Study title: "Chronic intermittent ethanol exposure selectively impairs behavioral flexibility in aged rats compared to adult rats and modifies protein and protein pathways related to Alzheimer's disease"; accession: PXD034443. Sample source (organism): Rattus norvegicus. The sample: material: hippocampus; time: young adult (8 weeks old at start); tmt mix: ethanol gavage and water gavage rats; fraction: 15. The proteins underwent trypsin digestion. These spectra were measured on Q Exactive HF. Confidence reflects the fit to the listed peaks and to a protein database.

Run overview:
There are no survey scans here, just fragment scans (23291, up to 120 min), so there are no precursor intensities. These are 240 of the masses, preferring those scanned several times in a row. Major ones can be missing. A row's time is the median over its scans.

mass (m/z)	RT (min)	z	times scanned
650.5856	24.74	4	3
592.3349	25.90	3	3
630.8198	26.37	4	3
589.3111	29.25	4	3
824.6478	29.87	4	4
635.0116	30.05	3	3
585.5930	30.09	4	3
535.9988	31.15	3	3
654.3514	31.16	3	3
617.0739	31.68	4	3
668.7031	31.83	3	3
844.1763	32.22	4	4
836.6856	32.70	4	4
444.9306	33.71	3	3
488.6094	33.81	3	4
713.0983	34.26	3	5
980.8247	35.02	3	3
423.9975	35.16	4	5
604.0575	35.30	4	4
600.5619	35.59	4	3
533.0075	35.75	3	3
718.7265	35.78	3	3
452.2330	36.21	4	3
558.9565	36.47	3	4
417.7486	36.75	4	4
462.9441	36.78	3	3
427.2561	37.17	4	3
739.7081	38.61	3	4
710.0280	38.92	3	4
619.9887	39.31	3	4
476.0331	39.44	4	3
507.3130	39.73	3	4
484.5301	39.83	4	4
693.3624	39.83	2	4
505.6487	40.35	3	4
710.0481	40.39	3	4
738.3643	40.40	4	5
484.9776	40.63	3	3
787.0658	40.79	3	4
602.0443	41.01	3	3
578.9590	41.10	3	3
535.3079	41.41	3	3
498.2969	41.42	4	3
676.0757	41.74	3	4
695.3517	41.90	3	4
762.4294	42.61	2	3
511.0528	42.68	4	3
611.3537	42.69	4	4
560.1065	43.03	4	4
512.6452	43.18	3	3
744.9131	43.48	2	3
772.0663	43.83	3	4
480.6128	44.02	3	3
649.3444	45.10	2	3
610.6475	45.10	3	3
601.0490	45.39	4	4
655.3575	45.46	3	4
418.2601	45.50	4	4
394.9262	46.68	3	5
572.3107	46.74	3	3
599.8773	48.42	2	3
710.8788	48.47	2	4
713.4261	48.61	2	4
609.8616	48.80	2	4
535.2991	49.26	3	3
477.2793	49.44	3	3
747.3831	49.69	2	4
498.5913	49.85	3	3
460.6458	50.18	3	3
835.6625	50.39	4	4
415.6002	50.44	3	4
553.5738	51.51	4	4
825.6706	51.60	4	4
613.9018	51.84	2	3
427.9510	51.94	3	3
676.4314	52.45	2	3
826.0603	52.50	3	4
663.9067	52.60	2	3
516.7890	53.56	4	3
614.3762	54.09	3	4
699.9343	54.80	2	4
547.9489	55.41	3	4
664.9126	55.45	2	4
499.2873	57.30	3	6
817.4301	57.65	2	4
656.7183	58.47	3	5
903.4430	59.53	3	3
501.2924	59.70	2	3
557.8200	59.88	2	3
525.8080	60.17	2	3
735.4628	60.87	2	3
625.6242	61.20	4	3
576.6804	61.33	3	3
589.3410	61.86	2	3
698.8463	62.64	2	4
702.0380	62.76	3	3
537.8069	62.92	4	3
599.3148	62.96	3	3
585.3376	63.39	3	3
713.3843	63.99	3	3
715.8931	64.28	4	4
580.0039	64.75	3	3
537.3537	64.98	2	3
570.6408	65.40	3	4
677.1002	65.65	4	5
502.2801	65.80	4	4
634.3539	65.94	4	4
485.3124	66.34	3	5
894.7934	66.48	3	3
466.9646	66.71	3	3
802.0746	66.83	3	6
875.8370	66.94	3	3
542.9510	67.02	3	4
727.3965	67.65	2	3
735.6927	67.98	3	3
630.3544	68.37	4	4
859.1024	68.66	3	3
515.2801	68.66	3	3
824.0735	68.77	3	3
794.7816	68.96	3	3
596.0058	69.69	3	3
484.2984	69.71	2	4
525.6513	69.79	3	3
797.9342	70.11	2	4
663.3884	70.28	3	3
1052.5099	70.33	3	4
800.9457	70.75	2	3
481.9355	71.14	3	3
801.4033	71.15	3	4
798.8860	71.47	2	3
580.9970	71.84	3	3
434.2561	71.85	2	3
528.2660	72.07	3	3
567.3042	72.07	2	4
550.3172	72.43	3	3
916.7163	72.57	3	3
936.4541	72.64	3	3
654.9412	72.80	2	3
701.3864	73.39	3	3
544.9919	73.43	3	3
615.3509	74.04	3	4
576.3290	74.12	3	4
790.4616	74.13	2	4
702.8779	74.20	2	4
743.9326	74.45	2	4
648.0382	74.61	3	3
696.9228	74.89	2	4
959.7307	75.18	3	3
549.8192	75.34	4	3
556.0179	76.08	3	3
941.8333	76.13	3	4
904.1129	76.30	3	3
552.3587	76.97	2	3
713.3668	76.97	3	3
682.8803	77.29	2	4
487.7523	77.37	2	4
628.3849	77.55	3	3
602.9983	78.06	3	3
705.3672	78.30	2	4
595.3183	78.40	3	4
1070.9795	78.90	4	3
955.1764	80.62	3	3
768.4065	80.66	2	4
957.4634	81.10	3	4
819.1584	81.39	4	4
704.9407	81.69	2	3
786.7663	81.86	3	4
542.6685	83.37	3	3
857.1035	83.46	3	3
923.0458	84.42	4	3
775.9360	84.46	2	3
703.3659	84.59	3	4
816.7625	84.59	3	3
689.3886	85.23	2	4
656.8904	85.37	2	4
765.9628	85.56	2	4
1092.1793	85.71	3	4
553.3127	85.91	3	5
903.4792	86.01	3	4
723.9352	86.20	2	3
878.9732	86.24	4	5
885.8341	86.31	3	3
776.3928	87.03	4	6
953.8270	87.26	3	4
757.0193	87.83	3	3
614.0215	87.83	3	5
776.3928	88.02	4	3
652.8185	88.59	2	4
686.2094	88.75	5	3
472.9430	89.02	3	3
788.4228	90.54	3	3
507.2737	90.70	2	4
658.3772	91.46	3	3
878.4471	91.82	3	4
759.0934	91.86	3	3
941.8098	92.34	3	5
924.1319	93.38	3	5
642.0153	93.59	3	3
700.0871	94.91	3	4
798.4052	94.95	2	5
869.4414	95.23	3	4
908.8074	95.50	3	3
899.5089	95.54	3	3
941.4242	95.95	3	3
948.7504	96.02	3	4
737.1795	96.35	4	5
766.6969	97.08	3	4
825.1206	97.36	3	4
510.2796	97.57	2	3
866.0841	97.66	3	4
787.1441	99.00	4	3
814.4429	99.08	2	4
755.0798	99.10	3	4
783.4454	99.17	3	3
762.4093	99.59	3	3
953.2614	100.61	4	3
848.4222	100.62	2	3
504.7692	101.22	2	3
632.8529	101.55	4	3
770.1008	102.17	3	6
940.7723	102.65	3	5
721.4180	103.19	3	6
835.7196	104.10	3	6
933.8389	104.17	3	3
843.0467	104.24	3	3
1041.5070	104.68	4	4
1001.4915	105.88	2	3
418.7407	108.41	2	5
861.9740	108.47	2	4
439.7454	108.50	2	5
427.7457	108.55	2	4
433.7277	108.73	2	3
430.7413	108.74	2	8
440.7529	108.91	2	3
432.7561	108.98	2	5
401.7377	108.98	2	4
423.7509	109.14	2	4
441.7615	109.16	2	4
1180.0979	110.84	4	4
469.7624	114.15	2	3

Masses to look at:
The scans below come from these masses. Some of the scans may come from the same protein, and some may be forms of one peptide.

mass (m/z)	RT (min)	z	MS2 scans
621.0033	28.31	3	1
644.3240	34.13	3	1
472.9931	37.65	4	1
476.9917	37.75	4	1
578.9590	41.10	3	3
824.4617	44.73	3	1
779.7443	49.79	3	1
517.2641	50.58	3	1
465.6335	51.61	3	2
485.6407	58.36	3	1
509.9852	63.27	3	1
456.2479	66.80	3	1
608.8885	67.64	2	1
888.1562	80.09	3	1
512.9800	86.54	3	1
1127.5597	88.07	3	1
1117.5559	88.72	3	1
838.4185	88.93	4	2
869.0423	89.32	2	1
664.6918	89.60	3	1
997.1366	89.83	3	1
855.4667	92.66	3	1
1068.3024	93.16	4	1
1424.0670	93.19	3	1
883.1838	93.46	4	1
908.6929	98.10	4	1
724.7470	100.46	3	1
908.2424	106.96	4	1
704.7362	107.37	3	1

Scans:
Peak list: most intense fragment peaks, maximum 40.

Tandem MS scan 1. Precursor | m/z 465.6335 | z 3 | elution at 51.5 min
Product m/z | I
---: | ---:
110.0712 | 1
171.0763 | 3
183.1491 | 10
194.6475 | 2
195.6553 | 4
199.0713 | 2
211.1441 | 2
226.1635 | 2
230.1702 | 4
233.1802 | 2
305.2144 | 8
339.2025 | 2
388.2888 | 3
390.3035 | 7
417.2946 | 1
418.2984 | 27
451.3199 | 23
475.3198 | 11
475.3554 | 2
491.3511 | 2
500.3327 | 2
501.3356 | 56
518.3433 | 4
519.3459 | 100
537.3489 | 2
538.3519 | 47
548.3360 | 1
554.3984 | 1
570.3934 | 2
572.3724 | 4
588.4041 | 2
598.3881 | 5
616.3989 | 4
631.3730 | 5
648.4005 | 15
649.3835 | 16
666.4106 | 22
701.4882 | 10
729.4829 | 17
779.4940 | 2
Ion assignments: internal-PI-CO (183.1491) | internal-PI (211.1441) | y1++ (226.1635) | intact tag (305.2144) | internal-PIQ (339.2025) | a1 (390.3035) | b1 (418.2984) | y1 (451.3199) | a2 (491.3511) | b2-H2O (501.3356) | b2 (519.3459) | y2 (538.3519) | a3 (588.4041) | b3-H2O (598.3881) | b3 (616.3989) | y3-H2O (648.4005) | y3-NH3 (649.3835) | y3 (666.4106) | a4 (701.4882) | b4 (729.4829) | y4 (779.4940)
Best candidate: [TMTpro]-ITPIQSK[TMTpro] 99%
Protein: Adenylate kinase 4, mitochondrial (Ak4, Q9WUS0)

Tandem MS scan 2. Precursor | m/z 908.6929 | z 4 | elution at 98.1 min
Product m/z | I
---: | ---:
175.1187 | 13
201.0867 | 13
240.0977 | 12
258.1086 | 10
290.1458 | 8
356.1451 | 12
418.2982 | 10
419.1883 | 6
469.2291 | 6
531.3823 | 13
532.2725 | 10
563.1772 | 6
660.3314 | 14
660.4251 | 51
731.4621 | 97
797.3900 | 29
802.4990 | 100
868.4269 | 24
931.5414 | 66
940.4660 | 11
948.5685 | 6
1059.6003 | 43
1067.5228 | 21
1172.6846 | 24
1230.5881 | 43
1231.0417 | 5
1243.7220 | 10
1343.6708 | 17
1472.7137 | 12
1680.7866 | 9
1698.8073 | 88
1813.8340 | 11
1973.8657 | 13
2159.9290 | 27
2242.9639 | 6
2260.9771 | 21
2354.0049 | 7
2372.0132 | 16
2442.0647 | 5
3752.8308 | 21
Ion assignments: y1 (175.1187) | internal-EA (201.0867) | internal-EQ-H2O (240.0977) | internal-EQ (258.1086) | y2 (290.1458) | internal-PEE (356.1451) | b1 (418.2982) | y3 (419.1883) | internal-PEEI (469.2291) | b2 (531.3823) | y4 (532.2725) | y5 (660.3314) | b3 (660.4251) | b4 (731.4621) | y6 (797.3900) | b5 (802.4990) | y7 (868.4269) | b6 (931.5414) | b7 (1059.6003) | y9 (1067.5228) | b8 (1172.6846) | y10 (1230.5881) | b9 (1243.7220) | y11 (1343.6708) | y12 (1472.7137) | y14-H2O (1680.7866) | y14 (1698.8073) | y15 (1813.8340) | y16 (1973.8657) | y18 (2159.9290) | y19-H2O (2242.9639) | y19 (2260.9771) | y20-NH3 (2372.0132) | y21-H2O (2442.0647)
Best candidate: [TMTpro]-LLEAAEQLAQTGEC[Carbamidomethyl]DPEEIYQAAHQLEDR 99%
Protein: Triple functional domain protein (Trio, F1M0Z1)

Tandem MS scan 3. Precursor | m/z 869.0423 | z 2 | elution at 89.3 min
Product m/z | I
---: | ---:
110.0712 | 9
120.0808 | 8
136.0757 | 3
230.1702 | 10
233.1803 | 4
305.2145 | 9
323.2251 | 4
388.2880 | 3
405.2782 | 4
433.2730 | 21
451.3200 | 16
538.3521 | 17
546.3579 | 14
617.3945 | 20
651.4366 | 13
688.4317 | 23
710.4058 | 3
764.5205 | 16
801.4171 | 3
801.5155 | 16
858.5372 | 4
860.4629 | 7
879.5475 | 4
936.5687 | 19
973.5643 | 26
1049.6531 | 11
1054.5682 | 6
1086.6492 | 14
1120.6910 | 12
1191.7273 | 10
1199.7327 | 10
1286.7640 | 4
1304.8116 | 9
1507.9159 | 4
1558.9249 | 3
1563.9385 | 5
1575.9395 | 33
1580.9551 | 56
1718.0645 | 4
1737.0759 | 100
Ion assignments: intact tag (305.2145) | a1 (405.2782) | b1 (433.2730) | y1 (451.3200) | y2 (538.3521) | b2 (546.3579) | b3 (617.3945) | y3 (651.4366) | b4 (688.4317) | y4 (764.5205) | b5 (801.5155) | b6 (858.5372) | y5 (879.5475) | y6 (936.5687) | b7 (973.5643) | y7 (1049.6531) | b8 (1086.6492) | y8 (1120.6910) | y9 (1191.7273) | b9 (1199.7327) | b10 (1286.7640) | y10 (1304.8116) | prec (1737.0759)
Best candidate: [TMTpro]-QLAALGDILSK[TMTpro] 99%
Protein: Rho guanine nucleotide exchange factor 11 (Arhgef11, Q9ES67)

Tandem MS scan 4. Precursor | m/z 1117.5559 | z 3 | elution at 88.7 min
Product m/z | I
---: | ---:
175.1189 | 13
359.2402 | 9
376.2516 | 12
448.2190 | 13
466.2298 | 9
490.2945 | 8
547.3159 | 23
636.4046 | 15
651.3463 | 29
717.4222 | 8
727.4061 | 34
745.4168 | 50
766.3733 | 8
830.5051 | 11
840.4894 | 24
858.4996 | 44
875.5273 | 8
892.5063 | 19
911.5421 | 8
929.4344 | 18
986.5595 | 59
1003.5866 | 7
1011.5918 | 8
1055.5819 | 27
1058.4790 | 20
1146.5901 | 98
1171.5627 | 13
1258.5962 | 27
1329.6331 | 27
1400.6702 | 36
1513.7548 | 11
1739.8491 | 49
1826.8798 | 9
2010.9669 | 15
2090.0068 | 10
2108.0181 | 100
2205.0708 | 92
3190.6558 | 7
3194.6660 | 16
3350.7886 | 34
Ion assignments: y1 (175.1189) | y3 (359.2402) | b1 (376.2516) | internal-PPPSS (466.2298) | b3 (490.2945) | b4 (547.3159) | y5 (651.3463) | a6 (717.4222) | b6-H2O (727.4061) | b6 (745.4168) | y6 (766.3733) | a7 (830.5051) | b7-H2O (840.4894) | b7 (858.4996) | y7 (929.4344) | b8 (986.5595) | y8 (1058.4790) | b9 (1146.5901) | y9 (1171.5627) | y10 (1258.5962) | y11 (1329.6331) | y12 (1400.6702) | y13 (1513.7548) | y15 (1739.8491) | y16 (1826.8798) | y18 (2010.9669) | y19-H2O (2090.0068) | y19 (2108.0181) | y20 (2205.0708)
Best candidate: [TMTpro]-AGGGPTLQC[Carbamidomethyl]PPPSSPEIAASLEYDYEAIR 99%
Protein: a variant or close relative of Leukocyte receptor cluster member 4 (Mboat7, B5DFK0)

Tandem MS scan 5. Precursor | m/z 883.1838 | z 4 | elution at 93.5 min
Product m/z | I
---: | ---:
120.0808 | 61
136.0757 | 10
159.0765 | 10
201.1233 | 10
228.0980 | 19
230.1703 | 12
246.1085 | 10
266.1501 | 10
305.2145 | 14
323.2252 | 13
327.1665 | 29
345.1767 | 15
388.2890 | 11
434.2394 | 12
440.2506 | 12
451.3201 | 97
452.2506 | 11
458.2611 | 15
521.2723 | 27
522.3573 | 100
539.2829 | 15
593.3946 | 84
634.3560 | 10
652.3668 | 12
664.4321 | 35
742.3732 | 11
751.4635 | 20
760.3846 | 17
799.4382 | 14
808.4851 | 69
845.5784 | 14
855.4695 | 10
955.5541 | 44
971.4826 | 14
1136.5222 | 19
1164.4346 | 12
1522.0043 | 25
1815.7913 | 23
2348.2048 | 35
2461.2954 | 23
Ion assignments: F immonium (120.0808) | b2 (159.0765) | internal-LS (201.1233) | b3-H2O (228.0980) | b3 (246.1085) | internal-PPA (266.1501) | intact tag (305.2145) | b4-H2O (327.1665) | b4 (345.1767) | b5-H2O (440.2506) | y1 (451.3201) | internal-PPASV (452.2506) | b5 (458.2611) | y2 (522.3573) | internal-PPASVS (539.2829) | y3 (593.3946) | y4 (664.4321) | b8-H2O (742.3732) | y5 (751.4635) | b8 (760.3846) | y6 (808.4851) | y7 (955.5541)
Best candidate: SASVLSSQPPASVSLFGDEDEEDNLFGSAAAK[TMTpro] 90%
Protein: WASH complex subunit 2 (Washc2, Q80X08)

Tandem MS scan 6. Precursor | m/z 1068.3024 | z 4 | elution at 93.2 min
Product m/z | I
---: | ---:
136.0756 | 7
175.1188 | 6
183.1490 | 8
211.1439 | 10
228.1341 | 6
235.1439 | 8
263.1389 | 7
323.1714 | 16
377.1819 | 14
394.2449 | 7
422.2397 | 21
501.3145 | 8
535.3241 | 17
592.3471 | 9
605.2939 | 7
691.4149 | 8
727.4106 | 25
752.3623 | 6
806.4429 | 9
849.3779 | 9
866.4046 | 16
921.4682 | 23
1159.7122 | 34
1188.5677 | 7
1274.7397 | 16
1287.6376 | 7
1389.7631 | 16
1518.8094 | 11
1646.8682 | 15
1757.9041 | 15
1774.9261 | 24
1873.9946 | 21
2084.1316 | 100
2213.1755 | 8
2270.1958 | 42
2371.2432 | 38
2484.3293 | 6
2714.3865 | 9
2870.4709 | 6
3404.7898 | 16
Ion assignments: Y immonium (136.0756) | y1 (175.1188) | internal-PL-CO (183.1490) | internal-PL (211.1439) | internal-NL (228.1341) | a2 (235.1439) | b2 (263.1389) | internal-PPQ (323.1714) | b3 (377.1819) | internal-PPQV (422.2397) | y5 (501.3145) | internal-PPQVL (535.3241) | internal-PPQVLG (592.3471) | b5 (605.2939) | y7 (727.4106) | b6 (752.3623) | b7-NH3 (849.3779) | b7 (866.4046) | y8 (1159.7122) | b10 (1188.5677) | y9 (1274.7397) | b11 (1287.6376) | y10 (1389.7631) | y11 (1518.8094) | y12 (1646.8682) | y13-NH3 (1757.9041) | y13 (1774.9261) | y14 (1873.9946) | y16 (2084.1316) | y17 (2213.1755) | y18 (2270.1958) | y19 (2371.2432) | y20 (2484.3293) | y22 (2714.3865) | y24 (2870.4709) | y29 (3404.7898)
Best candidate: VYNLDFNPPQVLGVDDITGEPLVQQEDDK[TMTpro]PEALAAR 99%
Protein: Adenylate kinase 4, mitochondrial (Ak4, Q9WUS0)

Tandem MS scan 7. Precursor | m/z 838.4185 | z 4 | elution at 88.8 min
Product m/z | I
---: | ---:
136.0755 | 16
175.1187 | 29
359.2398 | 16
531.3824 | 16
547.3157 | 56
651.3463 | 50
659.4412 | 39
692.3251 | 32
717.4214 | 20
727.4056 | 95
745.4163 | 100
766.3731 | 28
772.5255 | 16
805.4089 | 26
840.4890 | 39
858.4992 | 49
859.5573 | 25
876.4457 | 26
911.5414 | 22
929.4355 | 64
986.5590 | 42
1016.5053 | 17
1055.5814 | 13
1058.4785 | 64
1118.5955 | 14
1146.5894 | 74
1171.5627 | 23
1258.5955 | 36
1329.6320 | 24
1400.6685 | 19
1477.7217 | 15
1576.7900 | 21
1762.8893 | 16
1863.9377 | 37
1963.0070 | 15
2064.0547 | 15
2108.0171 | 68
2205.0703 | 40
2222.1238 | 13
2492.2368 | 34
The same neutral mass as scan 4, at another charge and at about the same time. The peaks in common include scan 4's y7, y8, y9, y10, y11, y12, y19 and y20.
Ion assignments: Y immonium (136.0755) | y1 (175.1187) | y3 (359.2398) | b4 (547.3157) | y5 (651.3463) | y12-NH3++ (692.3251) | a6 (717.4214) | b6-H2O (727.4056) | b6 (745.4163) | y6 (766.3731) | b7-H2O (840.4890) | b7 (858.4992) | y7 (929.4355) | b8 (986.5590) | y8 (1058.4785) | a9 (1118.5955) | b9 (1146.5894) | y9 (1171.5627) | y10 (1258.5955) | y11 (1329.6320) | y12 (1400.6685) | y19 (2108.0171) | y20 (2205.0703)
Best candidate: [TMTpro]-AGGGPTLQC[Carbamidomethyl]PPPSSPEIAASLEYDYEAIR 99%
Protein: a variant or close relative of Leukocyte receptor cluster member 4 (Mboat7, B5DFK0)

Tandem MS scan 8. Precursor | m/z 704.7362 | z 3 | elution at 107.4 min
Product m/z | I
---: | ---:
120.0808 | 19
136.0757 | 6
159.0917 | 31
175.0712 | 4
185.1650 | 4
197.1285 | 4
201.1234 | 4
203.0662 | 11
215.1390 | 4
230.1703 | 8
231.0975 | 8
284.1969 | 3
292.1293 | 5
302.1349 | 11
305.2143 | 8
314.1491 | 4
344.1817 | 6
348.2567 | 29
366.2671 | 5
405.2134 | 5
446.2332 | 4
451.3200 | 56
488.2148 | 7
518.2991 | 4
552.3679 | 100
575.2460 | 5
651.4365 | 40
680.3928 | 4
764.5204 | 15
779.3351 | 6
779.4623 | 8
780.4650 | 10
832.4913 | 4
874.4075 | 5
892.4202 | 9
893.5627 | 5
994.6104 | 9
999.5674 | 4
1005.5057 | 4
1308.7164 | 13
Ion assignments: F immonium (120.0808) | W immonium (159.0917) | a2 (175.0712) | internal-LT-H2O (197.1285) | internal-VT (201.1234) | b2 (203.0662) | internal-LT (215.1390) | internal-TE (231.0975) | internal-GIL (284.1969) | internal-SFG (292.1293) | b3 (302.1349) | intact tag (305.2143) | internal-LTE (344.1817) | internal-SFGI (405.2134) | y1 (451.3200) | b4 (488.2148) | y2 (552.3679) | b5 (575.2460) | y3 (651.4365) | y4 (764.5204) | b7 (779.3351) | b8-H2O (874.4075) | b8 (892.4202) | y5 (893.5627) | y6 (994.6104) | b9 (1005.5057)
Best candidate: SDVWSFGILLTELVTK[TMTpro] 99%
Protein: Tyrosine-protein kinase Fyn (Fyn, Q62844)

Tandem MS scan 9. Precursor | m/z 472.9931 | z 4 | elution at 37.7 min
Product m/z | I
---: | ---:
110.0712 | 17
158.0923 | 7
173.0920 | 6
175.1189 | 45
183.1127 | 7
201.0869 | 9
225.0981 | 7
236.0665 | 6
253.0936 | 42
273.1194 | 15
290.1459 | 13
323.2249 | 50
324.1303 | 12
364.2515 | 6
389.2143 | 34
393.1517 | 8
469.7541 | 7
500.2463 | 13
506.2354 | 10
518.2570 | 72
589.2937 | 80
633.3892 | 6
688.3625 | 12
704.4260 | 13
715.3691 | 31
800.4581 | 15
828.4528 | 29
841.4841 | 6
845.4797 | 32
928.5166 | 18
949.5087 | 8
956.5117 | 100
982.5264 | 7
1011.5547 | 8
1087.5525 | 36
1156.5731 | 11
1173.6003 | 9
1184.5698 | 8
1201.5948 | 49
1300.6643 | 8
Ion assignments: H immonium (110.0712) | y1-NH3 (158.0923) | internal-AE-CO (173.0920) | y1 (175.1189) | internal-AE (201.0869) | y2-NH3 (273.1194) | y2 (290.1459) | y3 (389.2143) | b6-H2O++ (469.7541) | y4-H2O (500.2463) | y4 (518.2570) | y5 (589.2937) | y6 (688.3625) | b4 (715.3691) | a5 (800.4581) | b5 (828.4528) | a6 (928.5166) | b6 (956.5117) | b7 (1087.5525) | y10-H2O (1156.5731) | a8 (1173.6003) | b8-NH3 (1184.5698) | b8 (1201.5948) | b9 (1300.6643)
Best candidate: [TMTpro]-DHASIQMNVAEVDR 99%
Protein: Small ribosomal subunit protein eS21 (Rps21, P05765)

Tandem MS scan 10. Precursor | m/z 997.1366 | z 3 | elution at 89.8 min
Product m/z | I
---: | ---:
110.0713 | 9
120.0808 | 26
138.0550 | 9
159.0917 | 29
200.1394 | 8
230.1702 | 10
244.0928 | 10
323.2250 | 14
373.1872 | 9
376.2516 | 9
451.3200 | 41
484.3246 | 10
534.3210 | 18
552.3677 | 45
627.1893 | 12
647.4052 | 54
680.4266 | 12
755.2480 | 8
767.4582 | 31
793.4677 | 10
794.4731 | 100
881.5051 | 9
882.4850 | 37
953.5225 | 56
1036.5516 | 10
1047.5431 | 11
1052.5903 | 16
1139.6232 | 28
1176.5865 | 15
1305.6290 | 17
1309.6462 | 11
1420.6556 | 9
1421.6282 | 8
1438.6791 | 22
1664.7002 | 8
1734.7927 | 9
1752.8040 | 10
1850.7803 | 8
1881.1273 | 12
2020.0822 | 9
Ion assignments: F immonium (120.0808) | W immonium (159.0917) | internal-DQ (244.0928) | internal-WSV (373.1872) | b1 (376.2516) | y1 (451.3200) | b3 (534.3210) | y2 (552.3677) | b4 (647.4052) | y3 (680.4266) | y4 (767.4582) | b5 (794.4731) | b6 (881.5051) | y5 (882.4850) | y6 (953.5225) | y7 (1052.5903) | y8 (1139.6232) | b10 (1421.6282) | b12 (1664.7002) | b13-H3PO4 (1752.8040) | b13 (1850.7803)
Best candidate: [TMTpro]-ASALFSS[Phospho]DEEDQWSVADSQTK[TMTpro] 95%
Protein: WASH complex subunit 2 (Washc2, Q80X08)

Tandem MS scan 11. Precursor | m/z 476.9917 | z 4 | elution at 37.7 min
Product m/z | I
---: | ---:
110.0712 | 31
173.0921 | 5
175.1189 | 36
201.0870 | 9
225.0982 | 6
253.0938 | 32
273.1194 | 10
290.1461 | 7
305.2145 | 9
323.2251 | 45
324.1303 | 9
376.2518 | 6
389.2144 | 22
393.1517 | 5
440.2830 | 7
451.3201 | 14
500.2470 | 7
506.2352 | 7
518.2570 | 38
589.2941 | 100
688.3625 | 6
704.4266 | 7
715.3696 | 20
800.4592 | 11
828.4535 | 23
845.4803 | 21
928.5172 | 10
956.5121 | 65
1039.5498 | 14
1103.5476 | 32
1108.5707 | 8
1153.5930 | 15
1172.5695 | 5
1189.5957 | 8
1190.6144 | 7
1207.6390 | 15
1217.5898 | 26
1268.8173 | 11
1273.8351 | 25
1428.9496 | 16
Relative to scan 9, this peptide measures about 15.99 Da heavier. The peaks in common include that scan's b5, b6, y1, y2, y3, y4, y5 and y6. Moved by the same mass: scan 9's b7 to 1103.5476, b8 to 1217.5898.
Ion assignments: H immonium (110.0712) | internal-AE-CO (173.0921) | y1 (175.1189) | internal-AE (201.0870) | y2-NH3 (273.1194) | y2 (290.1461) | intact tag (305.2145) | y3 (389.2144) | y4-H2O (500.2470) | y4 (518.2570) | y5 (589.2941) | y6 (688.3625) | b4 (715.3696) | a5 (800.4592) | b5 (828.4535) | a6 (928.5172) | b6 (956.5121) | b7-CH4SO (1039.5498) | b7 (1103.5476) | b8-CH4SO (1153.5930) | y10-H2O (1172.5695) | a8 (1189.5957) | b8 (1217.5898)
Best candidate: [TMTpro]-DHASIQM[Oxidation]NVAEVDR 99%
Protein: Small ribosomal subunit protein eS21 (Rps21, P05765)

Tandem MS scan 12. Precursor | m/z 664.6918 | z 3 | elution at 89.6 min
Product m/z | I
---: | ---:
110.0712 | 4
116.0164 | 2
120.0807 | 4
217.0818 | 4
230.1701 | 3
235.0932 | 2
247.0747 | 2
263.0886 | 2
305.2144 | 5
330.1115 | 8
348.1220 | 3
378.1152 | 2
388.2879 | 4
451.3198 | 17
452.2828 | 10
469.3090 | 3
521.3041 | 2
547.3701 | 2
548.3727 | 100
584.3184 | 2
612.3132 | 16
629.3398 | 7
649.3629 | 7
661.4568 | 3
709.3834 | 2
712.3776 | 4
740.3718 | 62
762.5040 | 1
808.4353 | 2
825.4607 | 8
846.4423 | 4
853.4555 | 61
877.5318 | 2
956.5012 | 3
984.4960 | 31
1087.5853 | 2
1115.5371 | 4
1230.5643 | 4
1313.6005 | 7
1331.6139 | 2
Ion assignments: F immonium (120.0807) | internal-DT (217.0818) | internal-MM-CO (235.0932) | internal-MD (247.0747) | internal-MM (263.0886) | intact tag (305.2144) | internal-MDT-H2O (330.1115) | internal-MDT (348.1220) | internal-MMD (378.1152) | y1 (451.3198) | b1 (452.2828) | y2 (548.3727) | a2 (584.3184) | b2 (612.3132) | y3 (661.4568) | a3 (712.3776) | b3 (740.3718) | y4 (762.5040) | a4 (825.4607) | b4 (853.4555) | y5 (877.5318) | a5 (956.5012) | b5 (984.4960) | b6 (1115.5371) | b7 (1230.5643) | b8-H2O (1313.6005) | b8 (1331.6139)
Best candidate: [TMTpro]-FC[Carbamidomethyl]QLMMDTLPK[TMTpro] 99%
Protein: Exocyst complex component 6 (Exoc6, O54923)

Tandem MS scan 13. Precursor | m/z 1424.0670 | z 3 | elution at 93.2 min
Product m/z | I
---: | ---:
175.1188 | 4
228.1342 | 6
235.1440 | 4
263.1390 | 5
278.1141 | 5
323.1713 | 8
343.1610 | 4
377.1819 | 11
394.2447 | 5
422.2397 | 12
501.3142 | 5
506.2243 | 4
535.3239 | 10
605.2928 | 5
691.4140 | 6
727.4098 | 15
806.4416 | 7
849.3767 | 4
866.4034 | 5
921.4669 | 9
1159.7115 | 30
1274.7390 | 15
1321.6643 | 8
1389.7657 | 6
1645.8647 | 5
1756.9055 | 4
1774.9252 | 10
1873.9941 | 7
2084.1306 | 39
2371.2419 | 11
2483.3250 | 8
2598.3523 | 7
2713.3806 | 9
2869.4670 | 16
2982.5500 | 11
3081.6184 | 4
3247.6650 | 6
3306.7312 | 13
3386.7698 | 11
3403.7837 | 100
The same neutral mass as scan 6, at another charge and at about the same time. The peaks in common include that scan's y7, y8, y9, y10, y13, y14, y16 and y19.
Ion assignments: y1 (175.1188) | internal-NL (228.1342) | a2 (235.1440) | b2 (263.1390) | internal-YN (278.1141) | internal-PPQ (323.1713) | internal-NLD (343.1610) | b3 (377.1819) | internal-PPQV (422.2397) | y5 (501.3142) | internal-YNLD (506.2243) | internal-PPQVL (535.3239) | b5 (605.2928) | y7 (727.4098) | b7-NH3 (849.3767) | b7 (866.4034) | y8 (1159.7115) | y9 (1274.7390) | y10 (1389.7657) | y28-NH3++ (1645.8647) | y13-H2O (1756.9055) | y13 (1774.9252) | y14 (1873.9941) | y16 (2084.1306) | y19 (2371.2419) | y29-H2O (3386.7698)
Best candidate: VYNLDFNPPQVLGVDDITGEPLVQQEDDK[TMTpro]PEALAAR 90%
Protein: Adenylate kinase 4, mitochondrial (Ak4, Q9WUS0)

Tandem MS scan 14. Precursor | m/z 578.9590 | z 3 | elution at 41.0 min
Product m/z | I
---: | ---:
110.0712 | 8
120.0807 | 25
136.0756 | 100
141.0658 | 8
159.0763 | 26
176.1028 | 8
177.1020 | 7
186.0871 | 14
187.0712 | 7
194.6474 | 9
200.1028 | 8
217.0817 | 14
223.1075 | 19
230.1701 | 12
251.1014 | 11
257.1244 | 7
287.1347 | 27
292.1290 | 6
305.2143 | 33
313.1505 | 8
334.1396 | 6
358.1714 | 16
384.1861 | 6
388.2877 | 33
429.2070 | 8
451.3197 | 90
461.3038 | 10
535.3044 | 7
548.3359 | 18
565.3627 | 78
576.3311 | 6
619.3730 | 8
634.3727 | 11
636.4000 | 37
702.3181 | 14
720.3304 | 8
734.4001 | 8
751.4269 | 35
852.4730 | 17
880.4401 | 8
Ion assignments: F immonium (120.0807) | Y immonium (136.0756) | b2-H2O (141.0658) | b2 (159.0763) | internal-GQ (186.0871) | internal-DA (187.0712) | internal-QA (200.1028) | internal-TD (217.0817) | internal-SY-CO (223.1075) | internal-SY (251.1014) | internal-GQA (257.1244) | b3 (287.1347) | internal-GFS (292.1290) | intact tag (305.2143) | b4 (358.1714) | b5 (429.2070) | y1 (451.3197) | y2-NH3 (548.3359) | y2 (565.3627) | y3-NH3 (619.3730) | y3 (636.4000) | b8-H2O (702.3181) | b8 (720.3304) | y4-NH3 (734.4001) | y4 (751.4269) | y5 (852.4730)
Best candidate: TGQAAGFSYTDANK[TMTpro] 99%
Protein: Cytochrome c, somatic (Cycs, P62898)

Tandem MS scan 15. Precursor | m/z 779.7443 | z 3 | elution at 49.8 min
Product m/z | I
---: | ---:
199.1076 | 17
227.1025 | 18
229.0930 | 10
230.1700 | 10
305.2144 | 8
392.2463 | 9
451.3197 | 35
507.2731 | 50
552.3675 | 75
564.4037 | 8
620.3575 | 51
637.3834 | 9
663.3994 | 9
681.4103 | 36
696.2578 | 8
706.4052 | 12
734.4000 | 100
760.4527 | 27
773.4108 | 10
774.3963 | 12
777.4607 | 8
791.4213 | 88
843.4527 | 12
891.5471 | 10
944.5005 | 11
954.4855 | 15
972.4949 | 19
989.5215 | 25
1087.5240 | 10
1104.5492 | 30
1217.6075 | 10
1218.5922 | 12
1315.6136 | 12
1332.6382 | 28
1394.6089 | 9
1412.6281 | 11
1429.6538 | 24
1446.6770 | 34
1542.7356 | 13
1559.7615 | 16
Ion assignments: internal-PT (199.1076) | internal-PE (227.1025) | internal-NN (229.0930) | intact tag (305.2144) | b1 (392.2463) | y1 (451.3197) | b2 (507.2731) | y2 (552.3675) | b3 (620.3575) | y3-H2O (663.3994) | y3 (681.4103) | a4 (706.4052) | b4 (734.4000) | y4-H2O (760.4527) | b5-H2O (773.4108) | b5-NH3 (774.3963) | b5 (791.4213) | y5 (891.5471) | b7-NH3 (972.4949) | b7 (989.5215) | b8-NH3 (1087.5240) | b8 (1104.5492) | b9 (1218.5922) | b10-NH3 (1315.6136) | b10 (1332.6382) | b11-NH3 (1429.6538) | b11 (1446.6770) | b12-NH3 (1542.7356) | b12 (1559.7615)
Best candidate: [TMTpro]-SDLNGPTDNNNIPETK[TMTpro] 99%
Protein: Amyloid-beta A4 precursor protein-binding family A member 2 (Apba2, O35431)

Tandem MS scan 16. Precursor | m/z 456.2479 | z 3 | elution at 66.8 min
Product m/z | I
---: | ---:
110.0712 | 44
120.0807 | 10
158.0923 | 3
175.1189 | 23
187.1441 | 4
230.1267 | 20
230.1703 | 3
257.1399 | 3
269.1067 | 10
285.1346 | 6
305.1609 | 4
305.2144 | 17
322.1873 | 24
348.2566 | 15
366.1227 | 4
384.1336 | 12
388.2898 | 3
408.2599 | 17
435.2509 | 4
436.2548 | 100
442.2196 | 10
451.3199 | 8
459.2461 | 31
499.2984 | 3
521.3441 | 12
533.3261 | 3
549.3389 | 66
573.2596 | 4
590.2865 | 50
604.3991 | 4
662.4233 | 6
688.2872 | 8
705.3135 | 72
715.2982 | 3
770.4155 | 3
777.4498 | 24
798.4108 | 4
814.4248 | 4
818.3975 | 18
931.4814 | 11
Ion assignments: H immonium (110.0712) | F immonium (120.0807) | y1-NH3 (158.0923) | y1 (175.1189) | y3++ (230.1267) | internal-HF-CO (257.1399) | internal-MH (269.1067) | internal-HF (285.1346) | y2-NH3 (305.1609) | intact tag (305.2144) | y2 (322.1873) | internal-DMH (384.1336) | a1 (408.2599) | b1 (436.2548) | y3-NH3 (442.2196) | y3 (459.2461) | a2 (521.3441) | b2 (549.3389) | y4-NH3 (573.2596) | y4 (590.2865) | b3 (662.4233) | y5-NH3 (688.2872) | y5 (705.3135) | b4 (777.4498) | y6 (818.3975) | y7 (931.4814)
Best candidate: [TMTpro]-MLIDMHFR 99%
Protein: Fragile X messenger ribonucleoprotein 1 (Fmr1, Q80WE1)

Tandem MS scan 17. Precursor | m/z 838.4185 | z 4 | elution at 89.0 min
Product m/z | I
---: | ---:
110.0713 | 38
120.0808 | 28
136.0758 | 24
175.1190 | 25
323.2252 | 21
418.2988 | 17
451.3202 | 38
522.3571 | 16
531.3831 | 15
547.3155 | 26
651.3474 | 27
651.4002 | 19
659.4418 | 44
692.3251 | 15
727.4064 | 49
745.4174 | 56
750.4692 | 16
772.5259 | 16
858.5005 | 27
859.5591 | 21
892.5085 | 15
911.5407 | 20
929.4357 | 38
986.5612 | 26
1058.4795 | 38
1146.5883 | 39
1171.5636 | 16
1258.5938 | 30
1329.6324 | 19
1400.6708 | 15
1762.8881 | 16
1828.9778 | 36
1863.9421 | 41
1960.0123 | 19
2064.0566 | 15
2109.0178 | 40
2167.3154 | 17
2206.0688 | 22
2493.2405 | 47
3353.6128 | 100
The same precursor as scan 7 and at about the same time. Shared peaks include scan 7's y1, y5, y7, y8, y9, y10, y11 and y12.
Ion assignments: Y immonium (136.0758) | y1 (175.1190) | b4 (547.3155) | y5 (651.3474) | y12-NH3++ (692.3251) | b6-H2O (727.4064) | b6 (745.4174) | b7 (858.5005) | y7 (929.4357) | b8 (986.5612) | y8 (1058.4795) | b9 (1146.5883) | y9 (1171.5636) | y10 (1258.5938) | y11 (1329.6324) | y12 (1400.6708)
Best candidate: [TMTpro]-AGGGPTLQC[Carbamidomethyl]PPPSSPEIAASLEYDYEAIR 90%
Protein: a variant or close relative of Leukocyte receptor cluster member 4 (Mboat7, B5DFK0)

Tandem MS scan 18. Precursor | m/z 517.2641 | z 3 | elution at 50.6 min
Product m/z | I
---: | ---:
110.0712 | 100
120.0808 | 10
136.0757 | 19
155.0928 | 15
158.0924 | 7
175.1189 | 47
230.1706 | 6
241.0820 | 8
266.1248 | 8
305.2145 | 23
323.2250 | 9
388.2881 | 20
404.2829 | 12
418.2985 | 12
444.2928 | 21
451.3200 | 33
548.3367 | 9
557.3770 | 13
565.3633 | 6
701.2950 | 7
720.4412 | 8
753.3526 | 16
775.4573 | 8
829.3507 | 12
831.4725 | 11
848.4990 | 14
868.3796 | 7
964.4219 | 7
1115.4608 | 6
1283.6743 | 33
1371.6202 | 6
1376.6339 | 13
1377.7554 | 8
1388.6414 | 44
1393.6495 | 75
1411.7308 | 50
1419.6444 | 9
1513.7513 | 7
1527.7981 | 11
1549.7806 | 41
Ion assignments: Y immonium (136.0757) | y1-NH3 (158.0924) | y1 (175.1189) | intact tag (305.2145) | b1 (418.2985) | b4 (775.4573) | y9-NH3 (1115.4608) | prec (1549.7806)
Best candidate: [TMTpro]-LIEDNEYTAR with a sodium ion in place of a proton (+21.982 Da) (unlocalised) 35%
Protein: Tyrosine-protein kinase Fyn (Fyn, Q62844) (or a close relative), if the peptide is right

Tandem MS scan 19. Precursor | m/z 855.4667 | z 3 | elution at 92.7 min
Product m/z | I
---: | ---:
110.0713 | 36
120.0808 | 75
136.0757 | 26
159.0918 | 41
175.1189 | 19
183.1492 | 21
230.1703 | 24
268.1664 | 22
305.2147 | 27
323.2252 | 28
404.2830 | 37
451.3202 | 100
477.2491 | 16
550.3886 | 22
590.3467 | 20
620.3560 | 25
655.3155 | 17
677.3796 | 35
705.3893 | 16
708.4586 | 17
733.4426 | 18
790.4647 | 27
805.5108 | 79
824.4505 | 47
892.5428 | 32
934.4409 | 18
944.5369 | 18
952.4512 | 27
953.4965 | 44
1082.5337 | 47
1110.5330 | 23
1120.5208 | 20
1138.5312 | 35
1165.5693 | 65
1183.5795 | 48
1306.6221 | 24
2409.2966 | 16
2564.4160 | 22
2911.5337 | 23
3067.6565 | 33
Ion assignments: W immonium (159.0918) | internal-PLG (268.1664) | intact tag (305.2147) | b1 (404.2830) | y1 (451.3202) | y2 (550.3886) | b3 (705.3893) | y4 (708.4586) | y5 (805.5108) | y6 (892.5428) | b5-H2O (934.4409) | b5 (952.4512) | a6 (1110.5330) | b6-H2O (1120.5208) | b6 (1138.5312) | b8 (1306.6221)
Best candidate: [TMTpro]-VWDC[Carbamidomethyl]SWPAPLGVSPGTVK[TMTpro] 99%
Protein: Leukemia inhibitory factor receptor (Lifr, O70535)

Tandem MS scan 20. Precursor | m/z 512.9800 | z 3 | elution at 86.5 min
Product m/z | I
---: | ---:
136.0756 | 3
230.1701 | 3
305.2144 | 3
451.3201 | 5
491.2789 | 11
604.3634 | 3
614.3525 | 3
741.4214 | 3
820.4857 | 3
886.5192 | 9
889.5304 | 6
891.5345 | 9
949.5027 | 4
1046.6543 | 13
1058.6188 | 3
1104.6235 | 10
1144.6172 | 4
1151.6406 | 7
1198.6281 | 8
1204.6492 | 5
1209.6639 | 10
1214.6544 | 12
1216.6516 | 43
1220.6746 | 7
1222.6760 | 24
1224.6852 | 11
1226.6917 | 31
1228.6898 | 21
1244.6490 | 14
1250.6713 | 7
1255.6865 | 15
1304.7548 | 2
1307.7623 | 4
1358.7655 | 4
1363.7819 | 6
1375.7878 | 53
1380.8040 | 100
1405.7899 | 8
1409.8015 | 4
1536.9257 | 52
Ion assignments: no assignments
Best candidate: no reliable match

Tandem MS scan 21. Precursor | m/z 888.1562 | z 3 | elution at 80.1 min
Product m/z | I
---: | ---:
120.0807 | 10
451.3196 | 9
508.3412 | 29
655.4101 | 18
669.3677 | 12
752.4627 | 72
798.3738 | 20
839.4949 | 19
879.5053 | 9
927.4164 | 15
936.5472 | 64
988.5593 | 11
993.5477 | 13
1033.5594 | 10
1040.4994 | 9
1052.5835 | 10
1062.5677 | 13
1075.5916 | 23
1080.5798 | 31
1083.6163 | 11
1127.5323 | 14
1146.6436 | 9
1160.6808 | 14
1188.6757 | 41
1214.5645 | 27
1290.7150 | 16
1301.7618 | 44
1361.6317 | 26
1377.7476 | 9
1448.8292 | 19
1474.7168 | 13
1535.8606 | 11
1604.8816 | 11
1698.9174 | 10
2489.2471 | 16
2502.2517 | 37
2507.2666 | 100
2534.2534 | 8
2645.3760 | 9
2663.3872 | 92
Ion assignments: F immonium (120.0807) | y1 (451.3196) | y2 (508.3412) | y3 (655.4101) | b7 (669.3677) | y4 (752.4627) | y5 (839.4949) | b9 (879.5053) | y6 (936.5472) | b10 (993.5477) | a11 (1052.5835) | b11-H2O (1062.5677) | b11 (1080.5798) | y7 (1083.6163) | b13 (1290.7150) | b14 (1377.7476)
Best candidate: TRPGAVSPLNSPLSTTFPSPFGK[TMTpro] 99%
Protein: Triple functional domain protein (Trio, F1M0Z1)

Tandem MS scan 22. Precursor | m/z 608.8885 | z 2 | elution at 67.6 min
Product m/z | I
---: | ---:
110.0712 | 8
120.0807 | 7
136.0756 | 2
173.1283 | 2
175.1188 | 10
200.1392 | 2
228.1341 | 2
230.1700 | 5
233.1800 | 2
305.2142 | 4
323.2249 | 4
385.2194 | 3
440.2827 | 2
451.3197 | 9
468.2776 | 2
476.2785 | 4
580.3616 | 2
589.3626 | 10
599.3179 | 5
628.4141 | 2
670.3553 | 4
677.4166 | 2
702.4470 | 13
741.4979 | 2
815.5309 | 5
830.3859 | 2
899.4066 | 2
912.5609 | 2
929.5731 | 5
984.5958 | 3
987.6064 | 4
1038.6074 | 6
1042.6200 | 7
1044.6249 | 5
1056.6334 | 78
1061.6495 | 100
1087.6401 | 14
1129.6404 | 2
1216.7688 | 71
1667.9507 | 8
Ion assignments: y1 (175.1188) | intact tag (305.2142) | y3-NH3 (385.2194) | b2 (476.2785) | b3 (589.3626) | y5 (628.4141) | b4 (702.4470) | y6 (741.4979) | b5 (815.5309) | b6 (929.5731) | prec (1216.7688)
Best candidate: [TMTpro]-GNLLINIR 90%
Protein: Insulin-like growth factor 1 receptor (Igf1r, P24062)

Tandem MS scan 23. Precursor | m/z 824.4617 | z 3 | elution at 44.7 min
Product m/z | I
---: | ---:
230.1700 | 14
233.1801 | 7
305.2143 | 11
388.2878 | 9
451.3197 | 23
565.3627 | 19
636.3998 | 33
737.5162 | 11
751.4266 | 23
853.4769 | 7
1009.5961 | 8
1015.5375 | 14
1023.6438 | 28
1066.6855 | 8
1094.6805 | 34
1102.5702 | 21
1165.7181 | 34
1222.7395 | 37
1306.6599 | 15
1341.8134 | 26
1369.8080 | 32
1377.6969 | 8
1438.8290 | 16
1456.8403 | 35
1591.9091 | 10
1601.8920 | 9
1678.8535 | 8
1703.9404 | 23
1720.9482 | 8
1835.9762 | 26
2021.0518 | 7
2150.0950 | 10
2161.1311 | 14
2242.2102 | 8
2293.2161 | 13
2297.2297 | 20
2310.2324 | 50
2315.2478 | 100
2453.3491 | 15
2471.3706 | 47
Relative to scan 14, the neutral mass is about 736.51 Da heavier. Recurring here: that scan's y1, y2, y3 and y4. Moved by the same mass: scan 14's b3 to 1023.6438 (b4 here), b4 to 1094.6805 (b5 here), b5 to 1165.7181 (b6 here), b8 to 1456.8403 (b9 here).
Ion assignments: intact tag (305.2143) | y1 (451.3197) | y2 (565.3627) | y3 (636.3998) | b1 (737.5162) | y4 (751.4266) | y6 (1015.5375) | b4 (1023.6438) | a5 (1066.6855) | b5 (1094.6805) | y7 (1102.5702) | b6 (1165.7181) | b7 (1222.7395) | y9 (1306.6599) | a8 (1341.8134) | b8 (1369.8080) | y10 (1377.6969) | b9-H2O (1438.8290) | b9 (1456.8403) | b10-H2O (1601.8920) | b11 (1720.9482) | b12 (1835.9762) | b14 (2021.0518) | prec (2471.3706)
Best candidate: [TMTpro]-K[TMTpro]TGQAAGFSYTDANK[TMTpro] 99%
Protein: Cytochrome c, somatic (Cycs, P62898)

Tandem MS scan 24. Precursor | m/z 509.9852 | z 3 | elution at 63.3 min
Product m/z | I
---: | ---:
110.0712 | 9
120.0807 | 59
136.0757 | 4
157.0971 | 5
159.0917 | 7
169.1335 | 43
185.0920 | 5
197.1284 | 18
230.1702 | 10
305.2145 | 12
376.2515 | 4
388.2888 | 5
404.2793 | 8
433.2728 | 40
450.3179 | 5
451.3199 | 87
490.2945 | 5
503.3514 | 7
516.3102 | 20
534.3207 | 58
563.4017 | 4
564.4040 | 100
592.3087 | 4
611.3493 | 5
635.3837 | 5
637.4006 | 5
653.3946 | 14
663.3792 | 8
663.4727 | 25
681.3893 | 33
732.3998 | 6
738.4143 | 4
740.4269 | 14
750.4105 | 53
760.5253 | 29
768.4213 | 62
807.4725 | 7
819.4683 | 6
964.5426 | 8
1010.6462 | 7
Ion assignments: F immonium (120.0807) | internal-SP-CO (157.0971) | internal-PV-CO (169.1335) | internal-SP (185.0920) | internal-PV (197.1284) | intact tag (305.2145) | b1 (433.2728) | y1 (451.3199) | b2-H2O (516.3102) | b2 (534.3207) | y2 (564.4040) | a3 (653.3946) | b3-H2O (663.3792) | y3 (663.4727) | b3 (681.3893) | a4 (740.4269) | b4-H2O (750.4105) | y4 (760.5253) | b4 (768.4213) | b6 (964.5426)
Best candidate: [TMTpro]-QTFSPVLK[TMTpro] 99%
Protein: Rho guanine nucleotide exchange factor 11 (Arhgef11, Q9ES67)

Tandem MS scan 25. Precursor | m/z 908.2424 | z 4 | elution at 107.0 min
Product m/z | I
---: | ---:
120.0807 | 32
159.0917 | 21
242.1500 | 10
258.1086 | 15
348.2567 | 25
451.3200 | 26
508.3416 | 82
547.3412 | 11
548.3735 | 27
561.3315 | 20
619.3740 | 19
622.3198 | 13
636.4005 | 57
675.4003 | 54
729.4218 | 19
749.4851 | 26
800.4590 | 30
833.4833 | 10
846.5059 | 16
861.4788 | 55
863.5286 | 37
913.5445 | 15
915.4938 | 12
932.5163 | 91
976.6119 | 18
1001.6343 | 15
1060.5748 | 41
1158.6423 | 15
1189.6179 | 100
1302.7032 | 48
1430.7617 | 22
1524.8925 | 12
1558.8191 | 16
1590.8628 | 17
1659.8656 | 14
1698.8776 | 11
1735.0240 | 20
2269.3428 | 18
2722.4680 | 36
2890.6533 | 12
Ion assignments: F immonium (120.0807) | W immonium (159.0917) | internal-LQ (242.1500) | internal-EQ (258.1086) | y1 (451.3200) | y2 (508.3416) | b2 (547.3412) | y3-NH3 (619.3740) | y3 (636.4005) | b3 (675.4003) | y4 (749.4851) | a4 (833.4833) | y5-NH3 (846.5059) | b4 (861.4788) | y5 (863.5286) | b5-NH3 (915.4938) | b5 (932.5163) | y6 (976.6119) | b6 (1060.5748) | b7 (1189.6179) | b8 (1302.7032) | b9 (1430.7617) | b10 (1558.8191) | b11 (1659.8656) | b12-H2O (1698.8776)
Best candidate: [TMTpro]-LEQWAQELQQTGVLGAFESSFLNLQGK[TMTpro] 99%
Protein: Laminin subunit beta-2 (Lamb2, P15800)

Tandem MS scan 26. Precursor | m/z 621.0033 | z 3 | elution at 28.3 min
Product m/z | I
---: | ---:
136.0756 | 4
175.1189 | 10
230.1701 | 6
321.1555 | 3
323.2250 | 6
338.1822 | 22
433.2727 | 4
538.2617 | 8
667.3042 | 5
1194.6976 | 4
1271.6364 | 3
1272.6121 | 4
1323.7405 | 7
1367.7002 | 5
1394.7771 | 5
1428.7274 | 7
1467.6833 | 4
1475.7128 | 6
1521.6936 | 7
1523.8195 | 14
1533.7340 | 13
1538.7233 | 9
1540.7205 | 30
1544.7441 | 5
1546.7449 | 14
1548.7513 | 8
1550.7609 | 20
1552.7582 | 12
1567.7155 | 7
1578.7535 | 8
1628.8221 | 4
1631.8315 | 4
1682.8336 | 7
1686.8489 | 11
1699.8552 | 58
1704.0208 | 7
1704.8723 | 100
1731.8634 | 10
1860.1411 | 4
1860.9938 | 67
Ion assignments: Y immonium (136.0756) | y1 (175.1189) | y2-NH3 (321.1555) | y2 (338.1822) | b1 (433.2727) | y4 (538.2617) | y5 (667.3042) | b5 (1194.6976) | b6 (1323.7405) | b7 (1394.7771) | y9 (1428.7274) | b8 (1523.8195) | prec (1860.9938)
Best candidate: [TMTpro]-QAEK[TMTpro]EEAEYR 99%
Protein: Insulin-like growth factor 1 receptor (Igf1r, P24062)

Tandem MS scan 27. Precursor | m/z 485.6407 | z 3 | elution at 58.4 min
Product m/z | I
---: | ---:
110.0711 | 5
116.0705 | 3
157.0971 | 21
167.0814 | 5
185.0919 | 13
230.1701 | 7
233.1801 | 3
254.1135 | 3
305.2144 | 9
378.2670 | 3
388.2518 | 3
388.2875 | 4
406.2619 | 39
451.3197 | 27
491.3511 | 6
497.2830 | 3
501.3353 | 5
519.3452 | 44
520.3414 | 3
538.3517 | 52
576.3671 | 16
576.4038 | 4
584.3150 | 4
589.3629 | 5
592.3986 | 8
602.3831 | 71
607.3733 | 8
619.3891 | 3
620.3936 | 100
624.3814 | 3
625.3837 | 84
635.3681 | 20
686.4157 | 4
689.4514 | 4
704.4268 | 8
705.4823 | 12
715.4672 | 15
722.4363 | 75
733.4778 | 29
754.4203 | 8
Ion assignments: internal-PS-CO (157.0971) | internal-PS-H2O (167.0814) | internal-PS (185.0919) | intact tag (305.2144) | a1 (378.2670) | b1 (406.2619) | y1 (451.3197) | a2 (491.3511) | b2-H2O (501.3353) | b2 (519.3452) | y2-H2O (520.3414) | y2 (538.3517) | a3 (592.3986) | b3-H2O (602.3831) | y3-H2O (607.3733) | b3 (620.3936) | y3 (625.3837) | y4-H2O (704.4268) | a4 (705.4823) | b4-H2O (715.4672) | y4 (722.4363) | b4 (733.4778)
Best candidate: [TMTpro]-TITLPSSK[TMTpro] 99%
Protein: WASH complex subunit 2 (Washc2, Q80X08)

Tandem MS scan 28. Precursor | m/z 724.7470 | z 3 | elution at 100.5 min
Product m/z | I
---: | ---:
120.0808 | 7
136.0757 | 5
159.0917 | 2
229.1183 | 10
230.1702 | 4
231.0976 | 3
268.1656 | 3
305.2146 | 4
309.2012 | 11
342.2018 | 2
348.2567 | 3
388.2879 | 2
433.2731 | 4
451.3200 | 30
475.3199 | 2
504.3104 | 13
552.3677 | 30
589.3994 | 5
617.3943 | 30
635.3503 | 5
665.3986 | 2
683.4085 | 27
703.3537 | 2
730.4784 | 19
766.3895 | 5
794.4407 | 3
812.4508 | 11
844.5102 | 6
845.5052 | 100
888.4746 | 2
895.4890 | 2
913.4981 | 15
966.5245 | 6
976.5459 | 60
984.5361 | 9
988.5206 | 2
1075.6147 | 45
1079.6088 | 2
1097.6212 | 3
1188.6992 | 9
Ion assignments: internal-ID (229.1183) | internal-TE (231.0976) | intact tag (305.2146) | internal-IID (342.2018) | b1 (433.2731) | y1 (451.3200) | b2 (504.3104) | y2 (552.3677) | a3 (589.3994) | b3 (617.3943) | y3-H2O (665.3986) | y3 (683.4085) | b4 (730.4784) | y4-H2O (794.4407) | y4 (812.4508) | b5 (845.5052) | y5-H2O (895.4890) | y5 (913.4981) | y6-H2O (966.5245) | b6 (976.5459) | y6 (984.5361) | b7 (1075.6147) | y7-H2O (1079.6088) | y7 (1097.6212) | b8 (1188.6992)
Best candidate: [TMTpro]-QAIIDMVLATEMTK[TMTpro] 99%
Protein: Phosphodiesterase (Pde8b, A0A8I5ZTX5)

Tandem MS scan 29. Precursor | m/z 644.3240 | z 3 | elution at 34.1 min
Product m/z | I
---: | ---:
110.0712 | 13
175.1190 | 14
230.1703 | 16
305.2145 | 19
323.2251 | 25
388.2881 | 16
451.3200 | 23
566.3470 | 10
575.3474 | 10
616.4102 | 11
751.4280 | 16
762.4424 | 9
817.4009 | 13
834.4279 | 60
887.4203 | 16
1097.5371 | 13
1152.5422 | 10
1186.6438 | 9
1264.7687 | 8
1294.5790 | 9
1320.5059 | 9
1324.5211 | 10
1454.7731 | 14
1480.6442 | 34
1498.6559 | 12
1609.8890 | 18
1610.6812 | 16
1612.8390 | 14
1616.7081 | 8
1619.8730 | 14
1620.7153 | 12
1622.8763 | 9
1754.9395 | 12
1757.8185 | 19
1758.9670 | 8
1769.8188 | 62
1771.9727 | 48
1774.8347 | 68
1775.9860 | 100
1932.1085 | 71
Ion assignments: intact tag (305.2145) | y1 (451.3200) | y2 (566.3470) | y5 (751.4280) | b4-NH3 (817.4009) | b4 (834.4279) | y7 (1097.5371) | b8 (1294.5790) | b10 (1480.6442)
Best candidate: [TMTpro]-REEDWC[Carbamidomethyl]GGADK[TMTpro] 99%
Protein: Triple functional domain protein (Trio, F1M0Z1)

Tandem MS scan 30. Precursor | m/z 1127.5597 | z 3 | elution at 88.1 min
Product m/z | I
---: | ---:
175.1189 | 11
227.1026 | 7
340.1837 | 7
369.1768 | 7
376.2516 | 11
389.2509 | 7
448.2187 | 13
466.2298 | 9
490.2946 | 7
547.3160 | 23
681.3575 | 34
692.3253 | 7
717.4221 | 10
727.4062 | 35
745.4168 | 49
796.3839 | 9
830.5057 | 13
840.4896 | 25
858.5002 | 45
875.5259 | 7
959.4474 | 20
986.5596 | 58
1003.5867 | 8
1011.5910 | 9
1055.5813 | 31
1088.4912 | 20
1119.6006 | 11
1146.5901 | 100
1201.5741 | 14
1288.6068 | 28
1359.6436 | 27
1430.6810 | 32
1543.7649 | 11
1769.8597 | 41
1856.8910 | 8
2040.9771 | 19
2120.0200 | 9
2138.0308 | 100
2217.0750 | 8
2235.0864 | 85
Ion assignments: y1 (175.1189) | internal-PE (227.1026) | internal-PPSS (369.1768) | b1 (376.2516) | y3 (389.2509) | internal-PPPSS (466.2298) | b3 (490.2946) | b4 (547.3160) | y5 (681.3575) | a6 (717.4221) | b6-H2O (727.4062) | b6 (745.4168) | y6 (796.3839) | a7 (830.5057) | b7-H2O (840.4896) | b7 (858.5002) | y7 (959.4474) | b8 (986.5596) | y8 (1088.4912) | b9 (1146.5901) | y9 (1201.5741) | y10 (1288.6068) | y11 (1359.6436) | y12 (1430.6810) | y13 (1543.7649) | y15 (1769.8597) | y16 (1856.8910) | y18 (2040.9771) | y19-H2O (2120.0200) | y19 (2138.0308) | y20-H2O (2217.0750) | y20 (2235.0864)
Best candidate: [TMTpro]-AGGGPTLQC[Carbamidomethyl]PPPSSPEIAASLEYDYETIR 99%
Protein: Leukocyte receptor cluster member 4 (Mboat7, B5DFK0)

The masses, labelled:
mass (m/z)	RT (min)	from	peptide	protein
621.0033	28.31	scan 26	[TMTpro]-QAEK[TMTpro]EEAEYR	Igf1r
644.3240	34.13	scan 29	[TMTpro]-REEDWC[Carbamidomethyl]GGADK[TMTpro]	Trio
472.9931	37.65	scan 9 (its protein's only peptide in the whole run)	[TMTpro]-DHASIQMNVAEVDR	Rps21 (rests on one peptide)
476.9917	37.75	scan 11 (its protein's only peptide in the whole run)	[TMTpro]-DHASIQM[Oxidation]NVAEVDR	Rps21 (rests on one peptide)
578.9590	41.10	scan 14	TGQAAGFSYTDANK[TMTpro]	Cycs
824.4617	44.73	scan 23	[TMTpro]-K[TMTpro]TGQAAGFSYTDANK[TMTpro]	Cycs
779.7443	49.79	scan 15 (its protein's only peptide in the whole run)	[TMTpro]-SDLNGPTDNNNIPETK[TMTpro]	Apba2 (rests on one peptide)
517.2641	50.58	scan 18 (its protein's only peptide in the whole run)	[TMTpro]-LIEDNEYTAR, carrying a sodium ion in place of a proton (+21.982 Da) at an undetermined site (only a guess)	Fyn (or a close relative), if the peptide is right (rests on one peptide)
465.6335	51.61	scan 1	[TMTpro]-ITPIQSK[TMTpro]	Ak4
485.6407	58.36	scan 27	[TMTpro]-TITLPSSK[TMTpro]	Washc2
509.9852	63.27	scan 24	[TMTpro]-QTFSPVLK[TMTpro]	Arhgef11
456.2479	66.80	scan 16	[TMTpro]-MLIDMHFR	Fmr1
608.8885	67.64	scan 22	[TMTpro]-GNLLINIR	Igf1r
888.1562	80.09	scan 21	TRPGAVSPLNSPLSTTFPSPFGK[TMTpro]	Trio
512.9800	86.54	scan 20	no label	-
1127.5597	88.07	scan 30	[TMTpro]-AGGGPTLQC[Carbamidomethyl]PPPSSPEIAASLEYDYETIR	Mboat7
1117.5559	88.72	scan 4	[TMTpro]-AGGGPTLQC[Carbamidomethyl]PPPSSPEIAASLEYDYEAIR	a variant or close relative of Mboat7
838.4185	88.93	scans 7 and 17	[TMTpro]-AGGGPTLQC[Carbamidomethyl]PPPSSPEIAASLEYDYEAIR	a variant or close relative of Mboat7
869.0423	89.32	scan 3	[TMTpro]-QLAALGDILSK[TMTpro]	Arhgef11
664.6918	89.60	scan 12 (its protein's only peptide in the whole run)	[TMTpro]-FC[Carbamidomethyl]QLMMDTLPK[TMTpro]	Exoc6 (rests on one peptide)
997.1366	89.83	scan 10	[TMTpro]-ASALFSS[Phospho]DEEDQWSVADSQTK[TMTpro]	Washc2
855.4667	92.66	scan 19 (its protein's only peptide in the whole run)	[TMTpro]-VWDC[Carbamidomethyl]SWPAPLGVSPGTVK[TMTpro]	Lifr (rests on one peptide)
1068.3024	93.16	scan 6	VYNLDFNPPQVLGVDDITGEPLVQQEDDK[TMTpro]PEALAAR	Ak4
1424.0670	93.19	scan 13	VYNLDFNPPQVLGVDDITGEPLVQQEDDK[TMTpro]PEALAAR	Ak4
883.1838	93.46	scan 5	SASVLSSQPPASVSLFGDEDEEDNLFGSAAAK[TMTpro]	Washc2
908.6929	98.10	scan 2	[TMTpro]-LLEAAEQLAQTGEC[Carbamidomethyl]DPEEIYQAAHQLEDR	Trio
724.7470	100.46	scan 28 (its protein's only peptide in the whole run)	[TMTpro]-QAIIDMVLATEMTK[TMTpro]	Pde8b (rests on one peptide)
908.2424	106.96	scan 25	[TMTpro]-LEQWAQELQQTGVLGAFESSFLNLQGK[TMTpro]	Lamb2
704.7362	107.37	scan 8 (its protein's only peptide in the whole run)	SDVWSFGILLTELVTK[TMTpro]	Fyn (rests on one peptide)

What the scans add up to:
- Scans 1, 6 and 13: 2 peptides of Adenylate kinase 4, mitochondrial (Ak4, Q9WUS0). These scans cover residues 135-170 and 214-220 of its 223 residues.
- Scans 2, 21 and 29: 3 peptides of Triple functional domain protein (Trio, F1M0Z1). These scans cover residues 627-655, 1036-1046 and 2453-2475 of its 3100 residues.
- Scans 3 and 24: 2 peptides of Rho guanine nucleotide exchange factor 11 (Arhgef11, Q9ES67). These scans cover residues 470-480 and 1028-1035 of its 1527 residues.
- Scans 4, 7, 17 and 30: 2 peptides of Leukocyte receptor cluster member 4 (Mboat7, B5DFK0) or of its close relatives.
- Scans 5, 10 and 27: 3 peptides of WASH complex subunit 2 (Washc2, Q80X08). These scans cover residues 508-515, 550-581 and 605-625 of its 1328 residues.
- Scans 14 and 23: 2 peptides of Cytochrome c, somatic (Cycs, P62898). These scans cover residues 40-54 of its 105 residues.
- Scans 22 and 26: 2 peptides of Insulin-like growth factor 1 receptor (Igf1r, P24062). These scans cover residues 359-366 and 711-720 of its 1370 residues.